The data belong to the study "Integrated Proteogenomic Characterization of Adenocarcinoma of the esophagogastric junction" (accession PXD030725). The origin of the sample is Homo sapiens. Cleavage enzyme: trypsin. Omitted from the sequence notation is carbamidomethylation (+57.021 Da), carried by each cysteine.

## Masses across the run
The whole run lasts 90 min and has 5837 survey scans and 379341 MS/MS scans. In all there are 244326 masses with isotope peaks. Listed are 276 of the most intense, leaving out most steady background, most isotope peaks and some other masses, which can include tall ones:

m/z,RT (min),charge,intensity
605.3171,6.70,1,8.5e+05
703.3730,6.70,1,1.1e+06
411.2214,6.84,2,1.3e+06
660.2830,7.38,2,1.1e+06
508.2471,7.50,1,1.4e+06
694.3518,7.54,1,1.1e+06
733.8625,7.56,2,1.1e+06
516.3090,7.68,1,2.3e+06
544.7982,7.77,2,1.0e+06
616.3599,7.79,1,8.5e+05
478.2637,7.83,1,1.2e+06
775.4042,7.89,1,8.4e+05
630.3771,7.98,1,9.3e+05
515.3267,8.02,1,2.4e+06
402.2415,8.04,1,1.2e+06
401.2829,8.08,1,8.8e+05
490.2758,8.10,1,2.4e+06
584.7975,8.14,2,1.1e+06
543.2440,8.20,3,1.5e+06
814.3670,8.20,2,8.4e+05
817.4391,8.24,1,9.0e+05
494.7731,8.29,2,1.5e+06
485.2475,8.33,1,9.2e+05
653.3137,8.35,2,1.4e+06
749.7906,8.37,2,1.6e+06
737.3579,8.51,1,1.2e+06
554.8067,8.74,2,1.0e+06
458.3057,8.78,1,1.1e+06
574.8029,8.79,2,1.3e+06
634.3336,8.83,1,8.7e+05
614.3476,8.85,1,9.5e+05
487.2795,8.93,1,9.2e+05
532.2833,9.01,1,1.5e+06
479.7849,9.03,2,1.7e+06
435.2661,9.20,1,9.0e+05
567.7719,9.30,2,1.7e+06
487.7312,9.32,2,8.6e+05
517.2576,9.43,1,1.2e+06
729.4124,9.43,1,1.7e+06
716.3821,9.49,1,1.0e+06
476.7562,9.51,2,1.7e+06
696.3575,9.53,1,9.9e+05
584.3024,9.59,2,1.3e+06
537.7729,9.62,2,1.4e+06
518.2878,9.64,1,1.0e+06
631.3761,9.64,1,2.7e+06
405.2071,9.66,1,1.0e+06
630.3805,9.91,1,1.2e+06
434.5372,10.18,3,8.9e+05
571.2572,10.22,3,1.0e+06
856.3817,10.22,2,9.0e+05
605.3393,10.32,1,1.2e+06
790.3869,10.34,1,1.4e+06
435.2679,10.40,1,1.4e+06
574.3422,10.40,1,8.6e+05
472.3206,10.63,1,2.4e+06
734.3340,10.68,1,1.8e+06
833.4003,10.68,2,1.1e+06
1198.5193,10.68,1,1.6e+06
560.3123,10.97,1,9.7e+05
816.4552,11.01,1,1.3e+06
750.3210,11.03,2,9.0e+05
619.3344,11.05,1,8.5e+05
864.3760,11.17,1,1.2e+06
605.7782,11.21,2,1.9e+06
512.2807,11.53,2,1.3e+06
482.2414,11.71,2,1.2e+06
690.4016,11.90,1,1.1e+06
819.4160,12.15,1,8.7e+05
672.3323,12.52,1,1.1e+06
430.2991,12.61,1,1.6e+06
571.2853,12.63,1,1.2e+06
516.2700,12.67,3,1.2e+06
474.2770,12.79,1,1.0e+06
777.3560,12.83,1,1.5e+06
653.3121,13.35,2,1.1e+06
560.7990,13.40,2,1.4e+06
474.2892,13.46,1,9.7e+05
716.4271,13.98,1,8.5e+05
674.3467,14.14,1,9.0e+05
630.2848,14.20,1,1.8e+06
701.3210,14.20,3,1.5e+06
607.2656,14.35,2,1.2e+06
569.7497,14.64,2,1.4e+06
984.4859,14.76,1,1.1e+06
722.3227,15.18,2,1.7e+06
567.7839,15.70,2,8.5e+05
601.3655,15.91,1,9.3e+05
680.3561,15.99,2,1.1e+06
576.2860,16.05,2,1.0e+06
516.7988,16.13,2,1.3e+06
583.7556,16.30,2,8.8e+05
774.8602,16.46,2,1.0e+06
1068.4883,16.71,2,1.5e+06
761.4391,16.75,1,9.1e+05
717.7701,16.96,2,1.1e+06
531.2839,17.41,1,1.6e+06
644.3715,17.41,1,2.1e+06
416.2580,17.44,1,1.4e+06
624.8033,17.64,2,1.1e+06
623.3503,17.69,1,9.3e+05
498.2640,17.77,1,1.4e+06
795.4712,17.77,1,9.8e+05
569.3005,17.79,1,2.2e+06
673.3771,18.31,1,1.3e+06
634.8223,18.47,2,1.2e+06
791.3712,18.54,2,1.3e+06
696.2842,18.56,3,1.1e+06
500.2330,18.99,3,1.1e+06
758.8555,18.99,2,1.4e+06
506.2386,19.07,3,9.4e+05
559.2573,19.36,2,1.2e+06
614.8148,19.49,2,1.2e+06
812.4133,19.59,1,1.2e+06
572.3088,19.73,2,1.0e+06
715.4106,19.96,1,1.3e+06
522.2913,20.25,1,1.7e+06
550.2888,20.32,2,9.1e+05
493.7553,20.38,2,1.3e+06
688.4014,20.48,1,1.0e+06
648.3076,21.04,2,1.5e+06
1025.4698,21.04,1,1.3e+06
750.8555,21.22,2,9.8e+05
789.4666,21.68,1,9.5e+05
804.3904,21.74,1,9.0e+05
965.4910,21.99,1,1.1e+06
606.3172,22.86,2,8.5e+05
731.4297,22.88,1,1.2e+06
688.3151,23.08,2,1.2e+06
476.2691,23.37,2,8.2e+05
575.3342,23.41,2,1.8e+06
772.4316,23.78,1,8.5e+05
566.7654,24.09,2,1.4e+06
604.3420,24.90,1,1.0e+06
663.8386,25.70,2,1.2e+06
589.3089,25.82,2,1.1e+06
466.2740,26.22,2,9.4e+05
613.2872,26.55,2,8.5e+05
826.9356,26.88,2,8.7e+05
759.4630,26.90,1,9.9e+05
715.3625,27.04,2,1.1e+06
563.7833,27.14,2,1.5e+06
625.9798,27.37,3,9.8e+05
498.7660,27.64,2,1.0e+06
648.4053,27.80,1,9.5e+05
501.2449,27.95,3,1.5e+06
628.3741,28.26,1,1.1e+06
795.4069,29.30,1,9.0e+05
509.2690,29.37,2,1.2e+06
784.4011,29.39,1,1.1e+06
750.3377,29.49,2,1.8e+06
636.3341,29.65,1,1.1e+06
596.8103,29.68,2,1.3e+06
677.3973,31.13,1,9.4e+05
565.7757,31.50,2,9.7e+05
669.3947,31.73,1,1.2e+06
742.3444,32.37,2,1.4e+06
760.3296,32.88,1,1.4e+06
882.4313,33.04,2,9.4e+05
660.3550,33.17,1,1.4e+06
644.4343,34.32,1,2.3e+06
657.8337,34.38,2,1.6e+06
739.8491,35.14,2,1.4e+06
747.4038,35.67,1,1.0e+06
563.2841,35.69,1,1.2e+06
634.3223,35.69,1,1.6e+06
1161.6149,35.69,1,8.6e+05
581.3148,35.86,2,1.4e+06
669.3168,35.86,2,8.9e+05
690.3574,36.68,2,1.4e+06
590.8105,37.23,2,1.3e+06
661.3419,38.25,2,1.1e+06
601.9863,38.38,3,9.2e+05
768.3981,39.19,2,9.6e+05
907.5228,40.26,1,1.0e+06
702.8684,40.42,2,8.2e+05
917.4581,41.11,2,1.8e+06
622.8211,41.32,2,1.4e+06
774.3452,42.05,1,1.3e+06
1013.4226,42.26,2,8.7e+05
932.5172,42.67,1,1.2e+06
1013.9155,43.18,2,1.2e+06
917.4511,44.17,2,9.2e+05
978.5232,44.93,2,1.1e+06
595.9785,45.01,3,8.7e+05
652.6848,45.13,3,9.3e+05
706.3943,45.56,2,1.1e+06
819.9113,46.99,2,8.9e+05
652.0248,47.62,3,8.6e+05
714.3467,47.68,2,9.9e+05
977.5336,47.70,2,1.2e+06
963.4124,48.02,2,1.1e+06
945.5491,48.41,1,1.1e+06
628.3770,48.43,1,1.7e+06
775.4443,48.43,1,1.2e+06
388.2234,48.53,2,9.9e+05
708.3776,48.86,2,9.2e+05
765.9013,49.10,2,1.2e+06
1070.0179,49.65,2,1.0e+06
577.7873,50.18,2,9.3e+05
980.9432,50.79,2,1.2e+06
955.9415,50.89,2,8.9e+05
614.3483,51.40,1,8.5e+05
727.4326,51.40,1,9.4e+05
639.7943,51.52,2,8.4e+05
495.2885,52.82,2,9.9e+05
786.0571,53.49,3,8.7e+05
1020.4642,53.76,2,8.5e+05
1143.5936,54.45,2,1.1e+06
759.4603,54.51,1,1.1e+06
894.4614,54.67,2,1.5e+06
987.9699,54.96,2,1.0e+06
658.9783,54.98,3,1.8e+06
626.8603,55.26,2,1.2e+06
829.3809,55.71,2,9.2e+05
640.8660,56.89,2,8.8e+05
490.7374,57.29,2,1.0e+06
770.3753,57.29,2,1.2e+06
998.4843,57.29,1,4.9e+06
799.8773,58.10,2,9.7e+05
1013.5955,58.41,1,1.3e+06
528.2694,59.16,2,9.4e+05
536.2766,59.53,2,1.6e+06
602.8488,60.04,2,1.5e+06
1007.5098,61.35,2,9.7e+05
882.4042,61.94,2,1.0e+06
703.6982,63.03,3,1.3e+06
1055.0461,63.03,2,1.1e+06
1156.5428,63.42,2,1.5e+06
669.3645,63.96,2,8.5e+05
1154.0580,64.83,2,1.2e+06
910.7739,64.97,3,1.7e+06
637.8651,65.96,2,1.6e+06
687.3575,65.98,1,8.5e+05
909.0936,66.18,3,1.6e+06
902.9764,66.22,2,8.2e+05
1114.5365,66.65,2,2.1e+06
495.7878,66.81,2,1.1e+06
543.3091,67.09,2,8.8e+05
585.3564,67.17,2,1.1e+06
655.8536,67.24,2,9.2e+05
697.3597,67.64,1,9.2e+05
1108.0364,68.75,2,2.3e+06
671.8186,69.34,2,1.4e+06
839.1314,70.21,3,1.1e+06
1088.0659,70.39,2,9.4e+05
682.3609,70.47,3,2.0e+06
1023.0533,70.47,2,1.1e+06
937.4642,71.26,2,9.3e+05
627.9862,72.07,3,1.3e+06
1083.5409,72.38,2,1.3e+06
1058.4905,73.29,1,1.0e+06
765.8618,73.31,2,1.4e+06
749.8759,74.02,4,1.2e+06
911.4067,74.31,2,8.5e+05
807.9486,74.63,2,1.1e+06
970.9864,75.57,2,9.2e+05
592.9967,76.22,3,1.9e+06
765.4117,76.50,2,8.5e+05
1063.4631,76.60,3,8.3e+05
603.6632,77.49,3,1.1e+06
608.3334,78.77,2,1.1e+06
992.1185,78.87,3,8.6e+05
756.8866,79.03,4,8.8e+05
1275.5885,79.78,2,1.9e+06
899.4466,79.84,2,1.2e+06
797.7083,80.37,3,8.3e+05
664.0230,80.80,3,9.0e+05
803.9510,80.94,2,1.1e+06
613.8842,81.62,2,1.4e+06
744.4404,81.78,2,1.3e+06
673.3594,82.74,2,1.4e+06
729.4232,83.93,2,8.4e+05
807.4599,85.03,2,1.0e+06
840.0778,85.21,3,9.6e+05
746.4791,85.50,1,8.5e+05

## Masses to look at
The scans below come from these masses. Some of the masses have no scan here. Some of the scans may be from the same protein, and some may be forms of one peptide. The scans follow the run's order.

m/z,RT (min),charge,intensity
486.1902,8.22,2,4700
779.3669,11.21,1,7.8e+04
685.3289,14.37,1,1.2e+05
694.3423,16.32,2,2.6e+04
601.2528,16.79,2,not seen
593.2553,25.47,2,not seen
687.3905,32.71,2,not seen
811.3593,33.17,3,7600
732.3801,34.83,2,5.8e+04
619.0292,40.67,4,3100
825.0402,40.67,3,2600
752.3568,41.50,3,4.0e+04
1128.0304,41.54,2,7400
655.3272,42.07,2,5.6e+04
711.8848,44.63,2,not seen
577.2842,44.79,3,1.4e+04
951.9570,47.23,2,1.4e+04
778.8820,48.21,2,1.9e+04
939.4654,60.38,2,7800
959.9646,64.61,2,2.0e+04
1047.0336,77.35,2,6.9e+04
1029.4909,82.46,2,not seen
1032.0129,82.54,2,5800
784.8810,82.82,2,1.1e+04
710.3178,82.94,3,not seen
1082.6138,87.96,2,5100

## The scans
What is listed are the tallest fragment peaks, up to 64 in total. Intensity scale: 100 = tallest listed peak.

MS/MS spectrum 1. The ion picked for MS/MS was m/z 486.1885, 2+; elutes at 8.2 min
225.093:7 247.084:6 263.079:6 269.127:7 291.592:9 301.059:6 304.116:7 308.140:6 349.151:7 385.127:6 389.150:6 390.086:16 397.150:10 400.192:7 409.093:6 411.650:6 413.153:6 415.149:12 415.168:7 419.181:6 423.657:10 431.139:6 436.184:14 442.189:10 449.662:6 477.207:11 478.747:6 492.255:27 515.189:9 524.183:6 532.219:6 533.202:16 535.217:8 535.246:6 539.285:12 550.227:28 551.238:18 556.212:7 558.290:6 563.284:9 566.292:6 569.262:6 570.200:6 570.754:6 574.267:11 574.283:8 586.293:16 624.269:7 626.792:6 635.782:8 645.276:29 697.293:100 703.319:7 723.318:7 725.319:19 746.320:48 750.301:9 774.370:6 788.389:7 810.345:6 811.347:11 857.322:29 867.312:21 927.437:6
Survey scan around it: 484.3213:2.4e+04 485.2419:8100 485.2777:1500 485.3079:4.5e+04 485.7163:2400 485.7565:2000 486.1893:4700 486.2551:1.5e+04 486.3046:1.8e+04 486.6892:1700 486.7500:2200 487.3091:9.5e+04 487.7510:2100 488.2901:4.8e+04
Shortlist: {"NCFNCEK": 0.95}
Source protein: Dihydropyrimidine dehydrogenase [NADP(+)] (DPYD, Q12882)
Ion assignments:
247.08	a2
349.15	y5(2+)
436.18	y3
532.22	y4-H2O
533.20	y4-NH3
550.23	y4
697.29	y5
857.32	y6

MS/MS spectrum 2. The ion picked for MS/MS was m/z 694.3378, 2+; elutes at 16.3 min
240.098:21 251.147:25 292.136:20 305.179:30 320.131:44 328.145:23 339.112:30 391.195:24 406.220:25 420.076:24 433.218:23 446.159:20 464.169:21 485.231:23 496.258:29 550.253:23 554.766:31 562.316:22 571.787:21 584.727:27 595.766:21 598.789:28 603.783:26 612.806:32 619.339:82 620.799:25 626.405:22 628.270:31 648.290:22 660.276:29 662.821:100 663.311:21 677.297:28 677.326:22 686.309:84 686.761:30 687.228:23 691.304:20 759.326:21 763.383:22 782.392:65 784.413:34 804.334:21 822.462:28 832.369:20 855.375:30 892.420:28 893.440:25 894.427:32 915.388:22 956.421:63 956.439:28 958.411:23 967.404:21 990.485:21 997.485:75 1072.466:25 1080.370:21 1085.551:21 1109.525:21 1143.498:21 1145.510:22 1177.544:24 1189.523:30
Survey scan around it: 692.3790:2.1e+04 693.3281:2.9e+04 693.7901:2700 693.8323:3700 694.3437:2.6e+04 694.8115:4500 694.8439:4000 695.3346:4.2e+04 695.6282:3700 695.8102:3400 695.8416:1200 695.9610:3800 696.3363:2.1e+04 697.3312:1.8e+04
Shortlist: {"YVQSQYGASVSAK": 0.99}
Source protein: Dihydropyrimidine dehydrogenase [NADP(+)] (DPYD, Q12882)
Ion assignments:
305.18	y3
391.20	b3
554.77	y11-NH3(2+)
562.32	y6
612.81	y12(2+)
619.34	y7
782.39	y8
893.44	y9-NH3
967.40	b9-NH3
997.49	y10

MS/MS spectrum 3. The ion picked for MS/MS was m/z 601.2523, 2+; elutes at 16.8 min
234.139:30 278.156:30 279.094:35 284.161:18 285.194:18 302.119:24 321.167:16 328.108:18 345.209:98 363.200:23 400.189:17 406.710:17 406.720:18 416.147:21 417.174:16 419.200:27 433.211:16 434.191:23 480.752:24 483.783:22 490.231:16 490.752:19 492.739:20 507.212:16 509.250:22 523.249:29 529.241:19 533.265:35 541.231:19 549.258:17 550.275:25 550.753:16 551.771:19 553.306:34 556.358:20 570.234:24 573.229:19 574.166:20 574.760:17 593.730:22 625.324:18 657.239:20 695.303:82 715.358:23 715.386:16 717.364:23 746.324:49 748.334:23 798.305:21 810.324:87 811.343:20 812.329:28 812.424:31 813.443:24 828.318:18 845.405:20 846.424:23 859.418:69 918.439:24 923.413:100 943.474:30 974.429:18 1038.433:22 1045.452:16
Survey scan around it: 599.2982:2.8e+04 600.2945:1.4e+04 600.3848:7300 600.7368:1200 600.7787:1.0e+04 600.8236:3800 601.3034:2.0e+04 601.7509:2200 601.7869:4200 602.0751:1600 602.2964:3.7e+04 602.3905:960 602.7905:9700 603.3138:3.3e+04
Shortlist: {"YDLDGDASM[Oxidation]AK": 0.99}
Source protein: Serine/threonine-protein kinase TBK1 (TBK1, Q9UHD2)
Ion assignments:
279.09	b2
507.21	b4
523.25	y5
695.30	y7
746.32	y8-CH4SO
810.32	y8
923.41	y9
974.43	y10-CH4SO
1038.43	y10

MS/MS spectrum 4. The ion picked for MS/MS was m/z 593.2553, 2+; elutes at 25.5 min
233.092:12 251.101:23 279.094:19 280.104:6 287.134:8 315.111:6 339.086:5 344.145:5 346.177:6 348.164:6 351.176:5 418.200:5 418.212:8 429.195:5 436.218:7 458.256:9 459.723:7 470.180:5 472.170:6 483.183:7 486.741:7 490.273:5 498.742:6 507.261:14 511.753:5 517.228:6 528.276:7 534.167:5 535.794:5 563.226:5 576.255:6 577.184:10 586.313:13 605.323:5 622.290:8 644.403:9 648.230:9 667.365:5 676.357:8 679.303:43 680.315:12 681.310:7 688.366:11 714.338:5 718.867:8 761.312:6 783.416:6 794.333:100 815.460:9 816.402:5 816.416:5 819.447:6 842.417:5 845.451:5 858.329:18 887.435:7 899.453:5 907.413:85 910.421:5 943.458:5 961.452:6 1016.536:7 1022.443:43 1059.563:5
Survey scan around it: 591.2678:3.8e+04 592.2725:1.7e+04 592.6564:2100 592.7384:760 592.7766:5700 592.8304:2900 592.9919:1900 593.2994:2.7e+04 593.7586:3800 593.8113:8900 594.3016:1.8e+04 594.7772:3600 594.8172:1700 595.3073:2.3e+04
Against scan 3, this peptide measures about 15.99 Da lighter. Shared peaks include that scan's b2. Moved by the same mass: that scan's y5 to 507.26, y7 to 679.30, y8 to 794.33, y9 to 907.41, y10 to 1022.44.
Shortlist: {"YDLDGDASMAK": 0.99}
Source protein: Serine/threonine-protein kinase TBK1 (TBK1, Q9UHD2)
Ion assignments:
251.10	a2
279.09	b2
344.15	internal DLD
418.21	y4-H2O
436.22	y4
507.26	y5
622.29	y6
679.30	y7
794.33	y8
907.41	y9
1022.44	y10

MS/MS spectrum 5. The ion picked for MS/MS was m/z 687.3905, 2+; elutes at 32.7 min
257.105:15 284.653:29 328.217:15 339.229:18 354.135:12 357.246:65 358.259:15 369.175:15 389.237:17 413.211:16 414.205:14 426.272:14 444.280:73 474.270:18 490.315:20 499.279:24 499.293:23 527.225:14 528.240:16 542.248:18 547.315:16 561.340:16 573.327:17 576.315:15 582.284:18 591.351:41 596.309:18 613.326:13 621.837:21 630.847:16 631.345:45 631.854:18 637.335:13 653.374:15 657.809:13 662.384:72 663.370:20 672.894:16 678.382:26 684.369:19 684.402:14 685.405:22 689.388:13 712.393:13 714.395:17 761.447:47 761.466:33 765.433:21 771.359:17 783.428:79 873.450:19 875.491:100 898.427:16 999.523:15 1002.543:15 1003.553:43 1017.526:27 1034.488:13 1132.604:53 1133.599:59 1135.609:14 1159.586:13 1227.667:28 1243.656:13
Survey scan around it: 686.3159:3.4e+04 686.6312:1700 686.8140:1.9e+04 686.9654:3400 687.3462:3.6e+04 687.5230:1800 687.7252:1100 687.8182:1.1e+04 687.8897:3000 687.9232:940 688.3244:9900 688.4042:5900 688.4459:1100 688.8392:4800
Shortlist: {"LKEQNVAFSPLK": 0.99}
Source protein: Dihydropyrimidine dehydrogenase [NADP(+)] (DPYD, Q12882)
Ion assignments:
357.25	y3
413.21	internal QNVA
426.27	y4-H2O
444.28	y4
499.29	b4
573.33	y5-H2O
591.35	y5
596.31	b5-NH3
613.33	b5
621.84	y11-H2O(2+)
630.85	y11(2+)
662.38	y6
678.38	precursor-H2O(2+)
684.40	a6
712.39	b6
761.45	y7
765.43	b7-H2O
783.43	b7
875.49	y8
999.52	b9-H2O
1003.55	y9
1017.53	b9
1132.60	y10
1133.60	y10 M+1
1227.67	b11
1243.66	y11-NH3

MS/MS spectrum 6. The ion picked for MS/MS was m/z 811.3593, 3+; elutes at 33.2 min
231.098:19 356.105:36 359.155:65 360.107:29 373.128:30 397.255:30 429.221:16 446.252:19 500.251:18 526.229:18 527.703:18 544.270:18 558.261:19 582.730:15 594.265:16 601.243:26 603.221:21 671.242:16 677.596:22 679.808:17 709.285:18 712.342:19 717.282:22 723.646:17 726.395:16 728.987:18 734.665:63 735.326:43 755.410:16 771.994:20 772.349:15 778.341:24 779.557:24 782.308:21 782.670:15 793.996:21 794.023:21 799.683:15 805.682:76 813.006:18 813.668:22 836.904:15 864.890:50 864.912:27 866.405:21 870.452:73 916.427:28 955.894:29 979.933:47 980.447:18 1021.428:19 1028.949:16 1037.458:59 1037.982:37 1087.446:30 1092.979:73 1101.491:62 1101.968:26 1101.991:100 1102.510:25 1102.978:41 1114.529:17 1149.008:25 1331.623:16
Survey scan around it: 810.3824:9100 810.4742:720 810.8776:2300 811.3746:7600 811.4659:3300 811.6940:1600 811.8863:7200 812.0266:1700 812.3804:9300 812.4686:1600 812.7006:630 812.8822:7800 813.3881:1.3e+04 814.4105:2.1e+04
Shortlist: {"TEQDETGKWNEDEDQMVHLK": 0.99}
Source protein: Dihydropyrimidine dehydrogenase [NADP(+)] (DPYD, Q12882)
Ion assignments:
231.10	b2
359.16	b3
397.26	y3
429.22	internal KWN
500.25	y8(2+)
603.22	b5
717.28	b12(2+)
734.67	y18(3+)
755.41	y6
772.35	y12(2+)
805.68	precursor-NH3(3+)
864.91	y14(2+)
870.45	y7
979.93	y16(2+)
1028.95	y17-NH3(2+)
1037.46	y17(2+)
1092.98	y18-NH3(2+)
1101.49	y18(2+)
1101.99	y18(2+) M+1
1114.53	y9

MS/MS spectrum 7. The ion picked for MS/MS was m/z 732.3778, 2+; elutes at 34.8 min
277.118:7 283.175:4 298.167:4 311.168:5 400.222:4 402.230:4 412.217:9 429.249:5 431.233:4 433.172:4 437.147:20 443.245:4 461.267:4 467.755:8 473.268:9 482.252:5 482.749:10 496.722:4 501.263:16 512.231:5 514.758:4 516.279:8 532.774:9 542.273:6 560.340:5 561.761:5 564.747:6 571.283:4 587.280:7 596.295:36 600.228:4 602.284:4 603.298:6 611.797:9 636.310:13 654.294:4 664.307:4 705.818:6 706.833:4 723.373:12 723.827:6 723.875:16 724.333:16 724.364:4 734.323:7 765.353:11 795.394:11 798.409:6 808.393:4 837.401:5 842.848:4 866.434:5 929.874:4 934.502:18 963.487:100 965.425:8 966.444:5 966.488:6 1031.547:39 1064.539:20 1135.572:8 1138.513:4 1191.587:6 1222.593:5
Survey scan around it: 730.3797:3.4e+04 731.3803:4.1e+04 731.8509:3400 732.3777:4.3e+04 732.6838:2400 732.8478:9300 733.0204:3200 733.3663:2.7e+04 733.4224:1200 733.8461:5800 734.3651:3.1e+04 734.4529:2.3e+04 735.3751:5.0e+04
Shortlist: {"GLASATPATSTSMIR": 0.90}
Source protein: Dihydropyrimidine dehydrogenase [NADP(+)] (DPYD, Q12882)
Ion assignments:
311.17	b4-H2O
400.22	b5
473.27	a6
482.25	y9(2+)
501.26	b6
532.77	y10(2+)
603.30	y12-NH3(2+)
611.80	y12(2+)
723.37	precursor-H2O(2+)
723.88	precursor-NH3(2+)
795.39	y7
866.43	y8
963.49	y9
1064.54	y10
1135.57	y11
1222.59	y12

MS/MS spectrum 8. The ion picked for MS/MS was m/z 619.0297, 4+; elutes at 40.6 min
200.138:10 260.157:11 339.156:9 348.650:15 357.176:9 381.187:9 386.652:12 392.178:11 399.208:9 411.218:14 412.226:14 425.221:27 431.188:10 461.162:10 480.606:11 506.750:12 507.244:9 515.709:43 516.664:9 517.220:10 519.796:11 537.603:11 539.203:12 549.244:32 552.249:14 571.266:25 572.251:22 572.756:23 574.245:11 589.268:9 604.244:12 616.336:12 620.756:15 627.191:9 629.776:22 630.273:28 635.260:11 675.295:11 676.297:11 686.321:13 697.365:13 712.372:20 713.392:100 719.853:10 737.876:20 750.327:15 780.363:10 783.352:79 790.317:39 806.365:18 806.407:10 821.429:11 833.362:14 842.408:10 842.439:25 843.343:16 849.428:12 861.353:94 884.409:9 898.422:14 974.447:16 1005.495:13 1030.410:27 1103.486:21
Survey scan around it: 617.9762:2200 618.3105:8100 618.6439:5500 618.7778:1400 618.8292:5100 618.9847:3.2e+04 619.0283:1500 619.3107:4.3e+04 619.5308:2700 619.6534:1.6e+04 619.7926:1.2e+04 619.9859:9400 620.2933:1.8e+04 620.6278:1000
Shortlist: {"KSEDSGADALELNLSCPHGMGER": 0.90}
Source protein: Dihydropyrimidine dehydrogenase [NADP(+)] (DPYD, Q12882)
Ion assignments:
357.18	internal ELN
386.65	b8-H2O(2+)
392.18	y7(2+)
431.19	b9(2+)
515.71	y9(2+)
549.24	y5
552.25	b11(2+)
572.25	y10(2+)
572.76	y10(2+) M+1
604.24	b6
620.76	y11-NH3(2+)
675.30	b7
750.33	y13(2+)
783.35	y7
790.32	b8
833.36	a9
842.41	y15(2+)
843.34	b9-H2O
861.35	b9
974.45	b10
1030.41	y9
1103.49	b11
Likely co-fragmented peptide: GSVHFALHYEPGAAELR (3+), giving b4 381.19, y6 616.34, b7 712.37, y7 713.39, b8 849.43, y9 1005.50

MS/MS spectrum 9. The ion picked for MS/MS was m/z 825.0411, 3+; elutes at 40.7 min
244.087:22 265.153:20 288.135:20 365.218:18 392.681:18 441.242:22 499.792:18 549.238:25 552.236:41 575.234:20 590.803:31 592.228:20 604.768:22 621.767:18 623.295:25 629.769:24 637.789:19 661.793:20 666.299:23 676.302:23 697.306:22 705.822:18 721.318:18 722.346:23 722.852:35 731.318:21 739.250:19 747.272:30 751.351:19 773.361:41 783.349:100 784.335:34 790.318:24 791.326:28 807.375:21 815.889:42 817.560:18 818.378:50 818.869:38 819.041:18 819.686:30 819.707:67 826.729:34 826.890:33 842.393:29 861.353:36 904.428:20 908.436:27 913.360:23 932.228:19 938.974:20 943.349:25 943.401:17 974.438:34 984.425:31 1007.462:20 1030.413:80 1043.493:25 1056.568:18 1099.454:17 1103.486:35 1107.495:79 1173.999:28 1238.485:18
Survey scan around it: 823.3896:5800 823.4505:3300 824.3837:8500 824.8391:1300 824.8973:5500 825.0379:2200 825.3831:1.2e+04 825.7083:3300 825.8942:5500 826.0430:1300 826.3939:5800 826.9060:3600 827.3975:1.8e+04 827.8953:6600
The same neutral mass as scan 8, in a different charge state and at about the same time. Shared peaks include that scan's b9, b10, b11, b11(2+), y5, y7, y9 and y15(2+).
Shortlist: {"KSEDSGADALELNLSCPHGMGER": 0.90}
Source protein: Dihydropyrimidine dehydrogenase [NADP(+)] (DPYD, Q12882)
Ion assignments:
549.24	y5
552.24	b11(2+)
722.35	b14(2+)
722.85	b14(2+) M+1
783.35	y7
790.32	b8
819.04	precursor-H2O(3+)
842.39	y15(2+)
861.35	b9
974.44	b10
1007.46	y19(2+)
1030.41	y9
1103.49	b11

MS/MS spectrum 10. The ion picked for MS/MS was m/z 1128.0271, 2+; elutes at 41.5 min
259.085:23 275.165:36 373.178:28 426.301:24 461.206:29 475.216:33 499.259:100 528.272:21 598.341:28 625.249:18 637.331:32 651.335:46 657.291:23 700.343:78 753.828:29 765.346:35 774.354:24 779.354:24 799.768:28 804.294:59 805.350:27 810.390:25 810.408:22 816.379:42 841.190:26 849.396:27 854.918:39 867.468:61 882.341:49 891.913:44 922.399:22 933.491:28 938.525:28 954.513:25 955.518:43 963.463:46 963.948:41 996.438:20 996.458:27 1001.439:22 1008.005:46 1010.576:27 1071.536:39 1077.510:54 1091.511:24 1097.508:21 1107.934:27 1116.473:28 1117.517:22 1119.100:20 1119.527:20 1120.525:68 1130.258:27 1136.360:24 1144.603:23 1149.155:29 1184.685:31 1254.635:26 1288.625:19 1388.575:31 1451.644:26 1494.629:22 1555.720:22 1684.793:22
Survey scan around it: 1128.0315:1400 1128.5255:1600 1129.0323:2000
Shortlist: {"SIEELQDWDGQSPATVSHQK": 0.90}
Source protein: Dihydropyrimidine dehydrogenase [NADP(+)] (DPYD, Q12882)
Ion assignments:
499.26	y4
598.34	y5
700.34	b6
867.47	y8
954.51	y9
963.46	y17(2+)
1001.44	b8
1116.47	b9
1119.53	precursor-NH3(2+)
1388.58	b12
1555.72	y14

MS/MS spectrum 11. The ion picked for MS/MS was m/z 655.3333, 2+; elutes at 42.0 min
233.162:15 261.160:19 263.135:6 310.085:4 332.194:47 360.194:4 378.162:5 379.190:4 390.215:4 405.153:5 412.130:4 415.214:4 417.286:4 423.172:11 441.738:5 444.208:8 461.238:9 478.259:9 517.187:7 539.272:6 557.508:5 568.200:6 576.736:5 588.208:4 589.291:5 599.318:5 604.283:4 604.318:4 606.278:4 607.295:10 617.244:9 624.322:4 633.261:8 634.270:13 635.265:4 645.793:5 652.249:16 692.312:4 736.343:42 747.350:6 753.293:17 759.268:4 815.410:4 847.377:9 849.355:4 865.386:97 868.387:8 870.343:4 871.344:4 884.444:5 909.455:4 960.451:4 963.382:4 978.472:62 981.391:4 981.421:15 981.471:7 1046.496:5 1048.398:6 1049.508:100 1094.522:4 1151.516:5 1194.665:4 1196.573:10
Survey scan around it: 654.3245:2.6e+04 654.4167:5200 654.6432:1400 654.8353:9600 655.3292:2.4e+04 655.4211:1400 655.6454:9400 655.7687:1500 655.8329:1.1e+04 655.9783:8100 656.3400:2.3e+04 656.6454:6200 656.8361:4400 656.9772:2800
Shortlist: {"LFAIEEETTTR": 0.99}
Source protein: Serine/threonine-protein kinase TBK1 (TBK1, Q9UHD2)
Ion assignments:
233.16	a2
261.16	b2
332.19	b3
461.24	y4-NH3
478.26	y4
589.29	y5-H2O
607.30	y5
736.34	y6
847.38	y7-H2O
865.39	y7
960.45	y8-H2O
978.47	y8
1049.51	y9
1196.57	y10

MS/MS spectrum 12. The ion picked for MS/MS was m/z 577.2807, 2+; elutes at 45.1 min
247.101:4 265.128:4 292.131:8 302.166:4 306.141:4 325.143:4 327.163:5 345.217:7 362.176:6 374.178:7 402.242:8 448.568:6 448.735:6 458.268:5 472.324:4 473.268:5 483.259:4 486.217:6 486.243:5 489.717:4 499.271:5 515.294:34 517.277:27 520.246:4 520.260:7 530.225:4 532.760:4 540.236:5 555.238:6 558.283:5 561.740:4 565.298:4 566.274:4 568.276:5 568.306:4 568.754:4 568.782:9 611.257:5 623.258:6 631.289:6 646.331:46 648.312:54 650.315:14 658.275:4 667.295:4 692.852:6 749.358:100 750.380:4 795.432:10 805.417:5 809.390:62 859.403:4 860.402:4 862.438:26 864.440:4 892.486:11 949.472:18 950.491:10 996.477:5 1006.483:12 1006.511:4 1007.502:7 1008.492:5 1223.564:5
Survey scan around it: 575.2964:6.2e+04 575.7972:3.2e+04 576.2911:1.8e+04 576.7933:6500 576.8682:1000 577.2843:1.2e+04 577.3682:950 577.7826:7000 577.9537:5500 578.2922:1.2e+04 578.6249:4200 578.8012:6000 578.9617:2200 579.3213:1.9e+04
Shortlist: {"FGSLTMDGGLR": 0.99}
Source protein: Serine/threonine-protein kinase TBK1 (TBK1, Q9UHD2)
Ion assignments:
292.13	b3
402.24	y4
499.27	y5-H2O
517.28	y5
568.28	precursor-H2O(2+)
568.78	precursor-NH3(2+)
631.29	y6-NH3
648.31	y6
749.36	y7
862.44	y8
949.47	y9
1006.51	y10

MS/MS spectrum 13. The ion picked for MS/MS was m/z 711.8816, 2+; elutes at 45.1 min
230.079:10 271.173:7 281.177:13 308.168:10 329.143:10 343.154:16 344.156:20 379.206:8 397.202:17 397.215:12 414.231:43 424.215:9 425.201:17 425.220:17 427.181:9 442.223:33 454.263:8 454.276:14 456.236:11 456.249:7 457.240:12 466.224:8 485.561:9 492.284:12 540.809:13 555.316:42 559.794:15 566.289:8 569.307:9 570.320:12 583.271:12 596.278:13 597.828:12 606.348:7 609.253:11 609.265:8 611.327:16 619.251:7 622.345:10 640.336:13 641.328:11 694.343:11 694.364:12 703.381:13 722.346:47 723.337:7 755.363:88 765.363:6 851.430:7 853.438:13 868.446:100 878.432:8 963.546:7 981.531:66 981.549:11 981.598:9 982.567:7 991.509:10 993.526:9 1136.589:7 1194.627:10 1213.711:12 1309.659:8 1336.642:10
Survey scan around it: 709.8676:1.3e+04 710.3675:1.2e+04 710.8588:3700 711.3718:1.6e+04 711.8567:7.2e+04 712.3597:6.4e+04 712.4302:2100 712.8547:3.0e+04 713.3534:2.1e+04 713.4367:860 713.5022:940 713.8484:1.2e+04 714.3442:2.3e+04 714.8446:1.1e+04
Shortlist: {"LDNVLLDADGHIK": 0.99}
Source protein: Protein kinase C zeta type (PRKCZ, Q05513)
Ion assignments:
308.17	internal GHI
329.14	internal DNV
343.15	b3
414.23	a4
424.22	b4-H2O
425.20	b4-NH3
442.22	b4
454.28	y4
540.81	y10(2+)
555.32	b5
569.31	y5
597.83	y11(2+)
640.34	y6
703.38	precursor-NH3(2+)
755.36	y7
851.43	y8-NH3
868.45	y8
981.53	y9
1194.63	y11
1309.66	y12

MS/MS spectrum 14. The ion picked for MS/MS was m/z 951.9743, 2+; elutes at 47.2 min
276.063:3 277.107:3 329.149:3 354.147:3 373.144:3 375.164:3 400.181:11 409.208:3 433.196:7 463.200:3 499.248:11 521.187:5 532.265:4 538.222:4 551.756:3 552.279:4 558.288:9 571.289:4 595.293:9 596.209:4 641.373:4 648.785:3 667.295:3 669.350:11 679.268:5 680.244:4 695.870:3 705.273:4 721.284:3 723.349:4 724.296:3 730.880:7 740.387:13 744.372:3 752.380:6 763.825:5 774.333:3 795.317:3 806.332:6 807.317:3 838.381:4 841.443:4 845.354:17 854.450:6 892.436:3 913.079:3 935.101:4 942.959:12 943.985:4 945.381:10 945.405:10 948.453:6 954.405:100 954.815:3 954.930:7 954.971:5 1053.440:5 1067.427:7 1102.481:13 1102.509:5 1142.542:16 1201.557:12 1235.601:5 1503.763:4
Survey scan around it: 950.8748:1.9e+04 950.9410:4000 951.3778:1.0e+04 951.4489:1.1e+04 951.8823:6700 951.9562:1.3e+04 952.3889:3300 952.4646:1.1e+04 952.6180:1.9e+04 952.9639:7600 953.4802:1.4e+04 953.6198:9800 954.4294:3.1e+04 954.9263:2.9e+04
Shortlist: {"AGGDVVGLANTTVESVNDGK": 0.85, "anything else": 0.15}
Source protein: Dihydropyrimidine dehydrogenase [NADP(+)] (DPYD, Q12882)
Ion assignments:
400.18	b5
433.20	y4
499.25	b6
532.27	y5
669.35	b8
740.39	b9
752.38	y15(2+)
942.96	precursor-H2O(2+)
948.45	y9
1503.76	y15

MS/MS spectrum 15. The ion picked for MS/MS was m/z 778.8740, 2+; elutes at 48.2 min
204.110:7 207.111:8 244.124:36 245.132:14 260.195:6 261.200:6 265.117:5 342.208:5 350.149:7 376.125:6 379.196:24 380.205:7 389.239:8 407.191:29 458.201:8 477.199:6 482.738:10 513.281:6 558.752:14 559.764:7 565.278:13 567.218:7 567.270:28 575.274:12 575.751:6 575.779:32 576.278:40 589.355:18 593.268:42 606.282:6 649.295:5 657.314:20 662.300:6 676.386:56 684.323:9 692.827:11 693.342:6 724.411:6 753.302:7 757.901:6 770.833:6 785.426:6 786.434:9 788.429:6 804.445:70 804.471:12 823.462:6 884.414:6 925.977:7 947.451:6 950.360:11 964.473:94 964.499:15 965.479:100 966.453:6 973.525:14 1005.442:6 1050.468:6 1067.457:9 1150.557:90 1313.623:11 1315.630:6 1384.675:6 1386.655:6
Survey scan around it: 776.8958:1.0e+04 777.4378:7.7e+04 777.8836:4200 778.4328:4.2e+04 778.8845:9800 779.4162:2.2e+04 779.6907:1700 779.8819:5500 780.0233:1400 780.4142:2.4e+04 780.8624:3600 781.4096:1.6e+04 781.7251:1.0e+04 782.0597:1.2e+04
Shortlist: {"TAAYWCQSVTELK": 0.99}
Source protein: Dihydropyrimidine dehydrogenase [NADP(+)] (DPYD, Q12882)
Ion assignments:
244.12	b3
260.20	y2
350.15	internal YW
376.13	internal CQS
379.20	a4
389.24	y3
407.19	b4
482.74	y8(2+)
565.28	a5
567.27	y9-NH3(2+)
575.78	y9(2+)
576.28	y9(2+) M+1
589.36	y5
593.27	b5
657.31	y10(2+)
676.39	y6
684.32	y11-NH3(2+)
692.83	y11(2+)
753.30	b6
786.43	y7-H2O
804.45	y7
947.45	y8-NH3
964.47	y8
965.48	y8 M+1
1067.46	b9
1150.56	y9
1313.62	y10

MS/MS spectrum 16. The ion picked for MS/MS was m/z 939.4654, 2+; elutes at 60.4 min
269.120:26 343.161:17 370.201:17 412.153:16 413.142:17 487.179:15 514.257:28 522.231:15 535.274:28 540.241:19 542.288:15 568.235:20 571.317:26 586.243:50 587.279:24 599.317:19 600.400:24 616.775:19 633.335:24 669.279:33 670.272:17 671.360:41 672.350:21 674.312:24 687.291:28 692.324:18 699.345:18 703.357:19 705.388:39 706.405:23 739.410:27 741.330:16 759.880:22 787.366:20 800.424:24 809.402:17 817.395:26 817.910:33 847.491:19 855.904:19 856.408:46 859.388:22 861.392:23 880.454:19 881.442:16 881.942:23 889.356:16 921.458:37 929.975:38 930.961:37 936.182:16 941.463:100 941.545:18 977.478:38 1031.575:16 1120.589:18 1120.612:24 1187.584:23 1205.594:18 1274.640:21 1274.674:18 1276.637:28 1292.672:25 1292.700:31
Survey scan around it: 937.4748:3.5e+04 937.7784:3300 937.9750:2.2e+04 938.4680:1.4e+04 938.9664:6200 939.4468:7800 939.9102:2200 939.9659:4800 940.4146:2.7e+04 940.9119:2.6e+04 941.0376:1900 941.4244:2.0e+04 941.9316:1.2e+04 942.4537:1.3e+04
Shortlist: {"EGGAN[Deamidated]GVTATNTVSGLMGLK": 0.60, "anything else": 0.40}
Source protein: Dihydropyrimidine dehydrogenase [NADP(+)] (DPYD, Q12882), if the peptide is right
Ion assignments:
343.16	internal AN[Deamidated]GV
412.15	b5-H2O
487.18	b6
568.24	b7-H2O
586.24	b7
669.28	b8-H2O
670.27	b8-NH3
687.29	b8
705.39	y7
809.40	y17-NH3(2+)
817.91	y17(2+)
859.39	b10
930.96	precursor-NH3(2+)
1120.61	y11
1274.67	y13-H2O
1292.70	y13

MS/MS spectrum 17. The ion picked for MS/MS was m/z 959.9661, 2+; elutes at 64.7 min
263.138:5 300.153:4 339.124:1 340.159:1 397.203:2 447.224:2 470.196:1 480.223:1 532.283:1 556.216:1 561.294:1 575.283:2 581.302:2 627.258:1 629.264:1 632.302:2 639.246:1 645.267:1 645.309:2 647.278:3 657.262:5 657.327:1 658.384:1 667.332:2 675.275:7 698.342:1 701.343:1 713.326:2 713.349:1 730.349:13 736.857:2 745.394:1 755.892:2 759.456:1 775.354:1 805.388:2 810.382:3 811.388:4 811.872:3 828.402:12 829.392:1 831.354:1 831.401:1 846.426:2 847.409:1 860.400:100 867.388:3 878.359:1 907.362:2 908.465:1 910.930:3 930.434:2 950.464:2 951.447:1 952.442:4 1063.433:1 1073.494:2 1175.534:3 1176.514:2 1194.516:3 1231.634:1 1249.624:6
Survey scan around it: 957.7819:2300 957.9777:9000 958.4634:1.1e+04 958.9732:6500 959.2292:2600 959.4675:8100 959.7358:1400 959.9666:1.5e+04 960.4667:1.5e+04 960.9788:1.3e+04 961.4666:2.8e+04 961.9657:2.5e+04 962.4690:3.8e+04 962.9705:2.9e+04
Shortlist: {"DAIFQGLTQDQGFYTSK": 0.90}
Source protein: Dihydropyrimidine dehydrogenase [NADP(+)] (DPYD, Q12882)
Ion assignments:
300.15	b3
447.22	b4
575.28	b5
632.30	b6
736.86	y13(2+)
745.39	b7
810.38	y14(2+)
846.43	b8
951.45	precursor-NH3(2+)
1073.49	y9

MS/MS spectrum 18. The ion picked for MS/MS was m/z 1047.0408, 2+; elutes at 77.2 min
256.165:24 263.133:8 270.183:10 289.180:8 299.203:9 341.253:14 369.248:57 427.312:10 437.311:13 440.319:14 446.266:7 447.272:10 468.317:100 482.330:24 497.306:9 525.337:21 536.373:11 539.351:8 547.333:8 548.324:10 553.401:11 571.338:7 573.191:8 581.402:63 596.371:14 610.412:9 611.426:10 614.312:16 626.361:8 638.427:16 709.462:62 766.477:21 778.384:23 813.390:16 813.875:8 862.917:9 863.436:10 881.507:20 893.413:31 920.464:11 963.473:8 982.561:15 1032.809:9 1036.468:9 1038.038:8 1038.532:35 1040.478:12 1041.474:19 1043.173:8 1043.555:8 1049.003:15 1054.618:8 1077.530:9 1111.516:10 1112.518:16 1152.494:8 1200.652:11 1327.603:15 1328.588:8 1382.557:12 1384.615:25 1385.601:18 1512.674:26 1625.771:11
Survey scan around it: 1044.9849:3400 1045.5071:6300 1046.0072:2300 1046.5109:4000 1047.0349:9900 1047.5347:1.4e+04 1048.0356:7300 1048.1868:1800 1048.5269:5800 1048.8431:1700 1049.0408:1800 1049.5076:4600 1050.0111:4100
Shortlist: {"GVVIVLGAGDTAFDCATSALR": 0.99}
Source protein: Dihydropyrimidine dehydrogenase [NADP(+)] (DPYD, Q12882)
Ion assignments:
256.17	b3
270.18	internal VLG
341.25	a4
369.25	b4
446.27	y4
468.32	b5
581.40	b6
638.43	b7
709.46	b8
766.48	b9
778.38	y7
813.39	y16(2+)
862.92	y17(2+)
881.51	b10
893.41	y8
982.56	b11
1038.04	precursor-H2O(2+)
1038.53	precursor-NH3(2+)
1040.48	y9
1111.52	y10
1200.65	b13
1327.60	y12
1384.62	y13
1512.67	y15
1625.77	y16

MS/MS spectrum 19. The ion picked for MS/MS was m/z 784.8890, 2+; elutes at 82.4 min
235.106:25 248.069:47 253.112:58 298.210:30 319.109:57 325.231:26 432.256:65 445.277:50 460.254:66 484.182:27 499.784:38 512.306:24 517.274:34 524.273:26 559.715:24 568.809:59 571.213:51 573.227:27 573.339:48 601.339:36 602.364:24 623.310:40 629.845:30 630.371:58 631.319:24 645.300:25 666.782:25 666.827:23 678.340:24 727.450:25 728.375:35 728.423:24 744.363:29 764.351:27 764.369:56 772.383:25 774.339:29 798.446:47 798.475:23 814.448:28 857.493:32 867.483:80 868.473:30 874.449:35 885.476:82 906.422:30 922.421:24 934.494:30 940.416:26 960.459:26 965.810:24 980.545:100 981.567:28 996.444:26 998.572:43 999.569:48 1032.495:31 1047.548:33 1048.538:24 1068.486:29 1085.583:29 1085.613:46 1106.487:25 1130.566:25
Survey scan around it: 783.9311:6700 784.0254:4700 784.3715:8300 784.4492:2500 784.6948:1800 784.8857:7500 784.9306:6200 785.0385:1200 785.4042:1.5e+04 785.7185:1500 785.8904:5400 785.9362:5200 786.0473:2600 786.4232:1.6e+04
Shortlist: {"IALFGAGPASISCASF": 0.99}
Source protein: Dihydropyrimidine dehydrogenase [NADP(+)] (DPYD, Q12882)
Ion assignments:
235.11	y2-H2O
253.11	y2
298.21	b3
445.28	b4
484.18	y4
571.21	y5
573.34	b6
602.36	a7
630.37	b7
798.45	b9
867.48	b10-H2O
885.48	b10
980.55	b11-H2O
996.44	y10
998.57	b11
999.57	b11 M+1
1085.61	b12
1106.49	y12-H2O

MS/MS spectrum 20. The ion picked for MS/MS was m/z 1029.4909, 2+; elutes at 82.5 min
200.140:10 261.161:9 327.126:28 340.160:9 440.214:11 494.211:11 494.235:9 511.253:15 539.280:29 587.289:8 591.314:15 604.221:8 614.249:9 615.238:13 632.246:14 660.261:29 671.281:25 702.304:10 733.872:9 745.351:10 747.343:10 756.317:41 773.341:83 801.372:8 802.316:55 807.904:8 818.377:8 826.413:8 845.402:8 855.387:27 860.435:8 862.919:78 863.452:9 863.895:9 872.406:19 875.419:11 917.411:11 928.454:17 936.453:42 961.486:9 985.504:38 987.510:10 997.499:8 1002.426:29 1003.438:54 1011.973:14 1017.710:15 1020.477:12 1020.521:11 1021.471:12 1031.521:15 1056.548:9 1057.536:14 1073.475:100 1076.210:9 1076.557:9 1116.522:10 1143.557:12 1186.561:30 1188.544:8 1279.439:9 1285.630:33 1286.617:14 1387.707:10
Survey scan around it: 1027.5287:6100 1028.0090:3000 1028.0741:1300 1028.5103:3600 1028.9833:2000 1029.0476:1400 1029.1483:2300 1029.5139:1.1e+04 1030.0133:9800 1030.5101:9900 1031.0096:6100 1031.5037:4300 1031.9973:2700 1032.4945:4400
Shortlist: {"ADFPDNIVIASIMCSYNK": 0.99}
Source protein: Dihydropyrimidine dehydrogenase [NADP(+)] (DPYD, Q12882)
Ion assignments:
261.16	y2
440.21	internal PDNI
511.25	y4
539.28	internal PDNIV
660.26	b6
671.28	y5
745.35	a7
756.32	b7-NH3
773.34	b7
802.32	y6
855.39	b8-NH3
862.92	y15(2+)
872.41	b8
936.45	y16(2+)
985.50	b9
1002.43	y8
1020.48	precursor-H2O(2+)
1056.55	b10
1073.48	y9
1143.56	b11
1186.56	y10
1285.63	y11
1387.71	b13

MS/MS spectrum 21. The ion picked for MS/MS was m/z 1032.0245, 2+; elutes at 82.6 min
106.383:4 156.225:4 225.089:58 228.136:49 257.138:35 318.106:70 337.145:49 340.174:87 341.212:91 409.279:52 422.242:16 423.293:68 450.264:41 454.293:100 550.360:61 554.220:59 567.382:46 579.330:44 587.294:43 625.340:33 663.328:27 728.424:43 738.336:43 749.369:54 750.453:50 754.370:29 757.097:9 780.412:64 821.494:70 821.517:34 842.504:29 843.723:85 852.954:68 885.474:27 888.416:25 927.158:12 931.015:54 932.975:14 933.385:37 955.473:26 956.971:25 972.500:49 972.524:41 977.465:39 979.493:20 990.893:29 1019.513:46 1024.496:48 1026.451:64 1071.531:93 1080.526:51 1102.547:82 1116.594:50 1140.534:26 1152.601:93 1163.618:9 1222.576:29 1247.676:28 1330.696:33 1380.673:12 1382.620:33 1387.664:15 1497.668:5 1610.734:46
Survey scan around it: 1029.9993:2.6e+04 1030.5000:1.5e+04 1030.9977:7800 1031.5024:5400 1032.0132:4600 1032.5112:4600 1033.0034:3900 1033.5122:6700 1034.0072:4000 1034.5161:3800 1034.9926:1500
Shortlist: {"LQVLLNCMTEIYYQFK": 0.90}
Source protein: Serine/threonine-protein kinase TBK1 (TBK1, Q9UHD2)
Ion assignments:
341.21	b3
422.24	y3
550.36	b5-NH3
567.38	b5
955.47	b8-NH3
972.50	b8
1222.58	y9
1382.62	y10

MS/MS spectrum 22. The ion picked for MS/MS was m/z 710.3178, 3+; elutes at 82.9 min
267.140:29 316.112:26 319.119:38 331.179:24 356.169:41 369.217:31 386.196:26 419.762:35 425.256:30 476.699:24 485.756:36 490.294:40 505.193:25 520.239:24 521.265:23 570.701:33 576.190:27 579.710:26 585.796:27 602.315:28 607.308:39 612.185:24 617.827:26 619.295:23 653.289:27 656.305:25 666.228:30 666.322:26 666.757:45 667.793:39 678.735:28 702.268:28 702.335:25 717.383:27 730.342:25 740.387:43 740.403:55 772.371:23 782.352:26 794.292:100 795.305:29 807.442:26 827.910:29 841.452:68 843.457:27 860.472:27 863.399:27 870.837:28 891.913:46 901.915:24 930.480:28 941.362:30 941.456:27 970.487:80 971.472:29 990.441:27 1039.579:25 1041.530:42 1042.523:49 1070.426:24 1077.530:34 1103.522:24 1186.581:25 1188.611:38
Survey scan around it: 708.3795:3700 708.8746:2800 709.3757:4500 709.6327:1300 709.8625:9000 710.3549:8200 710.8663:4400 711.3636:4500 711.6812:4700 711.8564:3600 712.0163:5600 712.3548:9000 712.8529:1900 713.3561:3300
Shortlist: {"CWGFDQFFAETSDILHR": 0.99}
Source protein: Serine/threonine-protein kinase TBK1 (TBK1, Q9UHD2)
Ion assignments:
319.12	a2
425.26	y3
485.76	y8(2+)
521.27	y9(2+)
585.80	y10-H2O(2+)
666.23	b5
740.40	y6
794.29	b6
841.45	y7
863.40	y14(2+)
891.91	y15(2+)
941.36	b7
970.49	y8
1041.53	y9
1070.43	b8-H2O
1188.61	y10

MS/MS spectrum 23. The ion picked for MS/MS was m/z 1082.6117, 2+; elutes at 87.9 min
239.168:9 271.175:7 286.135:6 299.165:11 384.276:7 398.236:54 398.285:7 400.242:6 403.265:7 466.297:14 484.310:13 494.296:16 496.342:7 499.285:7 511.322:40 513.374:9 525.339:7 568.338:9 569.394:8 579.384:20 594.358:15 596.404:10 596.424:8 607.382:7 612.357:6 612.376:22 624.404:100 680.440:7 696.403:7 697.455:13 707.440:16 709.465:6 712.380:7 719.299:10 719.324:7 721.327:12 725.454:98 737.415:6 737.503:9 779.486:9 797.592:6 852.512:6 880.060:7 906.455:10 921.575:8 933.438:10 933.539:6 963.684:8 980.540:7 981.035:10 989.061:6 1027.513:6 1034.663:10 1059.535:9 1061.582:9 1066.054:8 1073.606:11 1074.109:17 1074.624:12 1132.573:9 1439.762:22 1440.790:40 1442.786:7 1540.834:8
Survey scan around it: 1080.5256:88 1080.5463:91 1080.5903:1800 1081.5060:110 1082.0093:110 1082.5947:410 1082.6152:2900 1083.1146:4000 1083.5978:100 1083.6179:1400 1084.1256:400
Shortlist: {"GLQVLLTPVLANILEADQEK": 0.90}
Source protein: Serine/threonine-protein kinase TBK1 (TBK1, Q9UHD2)
Ion assignments:
271.18	a3
398.24	b4
494.30	b5-NH3
511.32	b5
607.38	b6-NH3
624.40	b6
697.46	a7
707.44	b7-H2O
719.32	y6
725.45	b7
921.58	b9
933.54	y17(2+)
989.06	y18-NH3(2+)
1034.66	b10
1059.54	y9
1073.61	precursor-H2O(2+)
1074.11	precursor-NH3(2+)
1439.76	y13
1540.83	y14

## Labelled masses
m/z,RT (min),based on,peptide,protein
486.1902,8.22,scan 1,NCFNCEK,DPYD
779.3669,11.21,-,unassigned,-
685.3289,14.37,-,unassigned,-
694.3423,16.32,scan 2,YVQSQYGASVSAK,DPYD
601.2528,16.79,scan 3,YDLDGDASM[Oxidation]AK,TBK1
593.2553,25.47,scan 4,YDLDGDASMAK,TBK1
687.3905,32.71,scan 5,LKEQNVAFSPLK,DPYD
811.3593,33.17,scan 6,TEQDETGKWNEDEDQMVHLK,DPYD
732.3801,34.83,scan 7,GLASATPATSTSMIR,DPYD
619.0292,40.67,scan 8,KSEDSGADALELNLSCPHGMGER,DPYD
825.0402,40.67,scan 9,KSEDSGADALELNLSCPHGMGER,DPYD
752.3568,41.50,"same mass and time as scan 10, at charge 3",SIEELQDWDGQSPATVSHQK,DPYD
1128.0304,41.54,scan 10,SIEELQDWDGQSPATVSHQK,DPYD
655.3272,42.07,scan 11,LFAIEEETTTR,TBK1
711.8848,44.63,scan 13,LDNVLLDADGHIK,PRKCZ
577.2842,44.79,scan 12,FGSLTMDGGLR,TBK1
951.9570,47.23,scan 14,AGGDVVGLANTTVESVNDGK,DPYD
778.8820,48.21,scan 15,TAAYWCQSVTELK,DPYD
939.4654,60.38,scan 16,EGGAN[Deamidated]GVTATNTVSGLMGLK (uncertain),"DPYD, if the peptide is right"
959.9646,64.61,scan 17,DAIFQGLTQDQGFYTSK,DPYD
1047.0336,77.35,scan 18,GVVIVLGAGDTAFDCATSALR,DPYD
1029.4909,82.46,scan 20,ADFPDNIVIASIMCSYNK,DPYD
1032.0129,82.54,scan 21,LQVLLNCMTEIYYQFK,TBK1
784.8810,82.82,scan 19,IALFGAGPASISCASF,DPYD
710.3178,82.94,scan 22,CWGFDQFFAETSDILHR,TBK1
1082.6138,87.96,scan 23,GLQVLLTPVLANILEADQEK,TBK1

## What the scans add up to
- Scans 1, 2, 5, 6, 7, 8, 9, 10, 14, 15, 17, 18, 19 and 20: 13 peptides of Dihydropyrimidine dehydrogenase [NADP(+)] (DPYD, Q12882). These scans cover residues 48-54, 190-205, 291-307, 333-353, 411-430, 478-497, 506-518, 547-561, 617-647, 656-678, 842-861 and 897-908 of its 1025 residues. Scan 16 may belong here too.
- Scans 3, 4, 11, 12, 21, 22 and 23: 6 peptides of Serine/threonine-protein kinase TBK1 (TBK1, Q9UHD2). These scans cover residues 70-80, 272-308, 406-416, 552-567 and 714-724 of its 729 residues.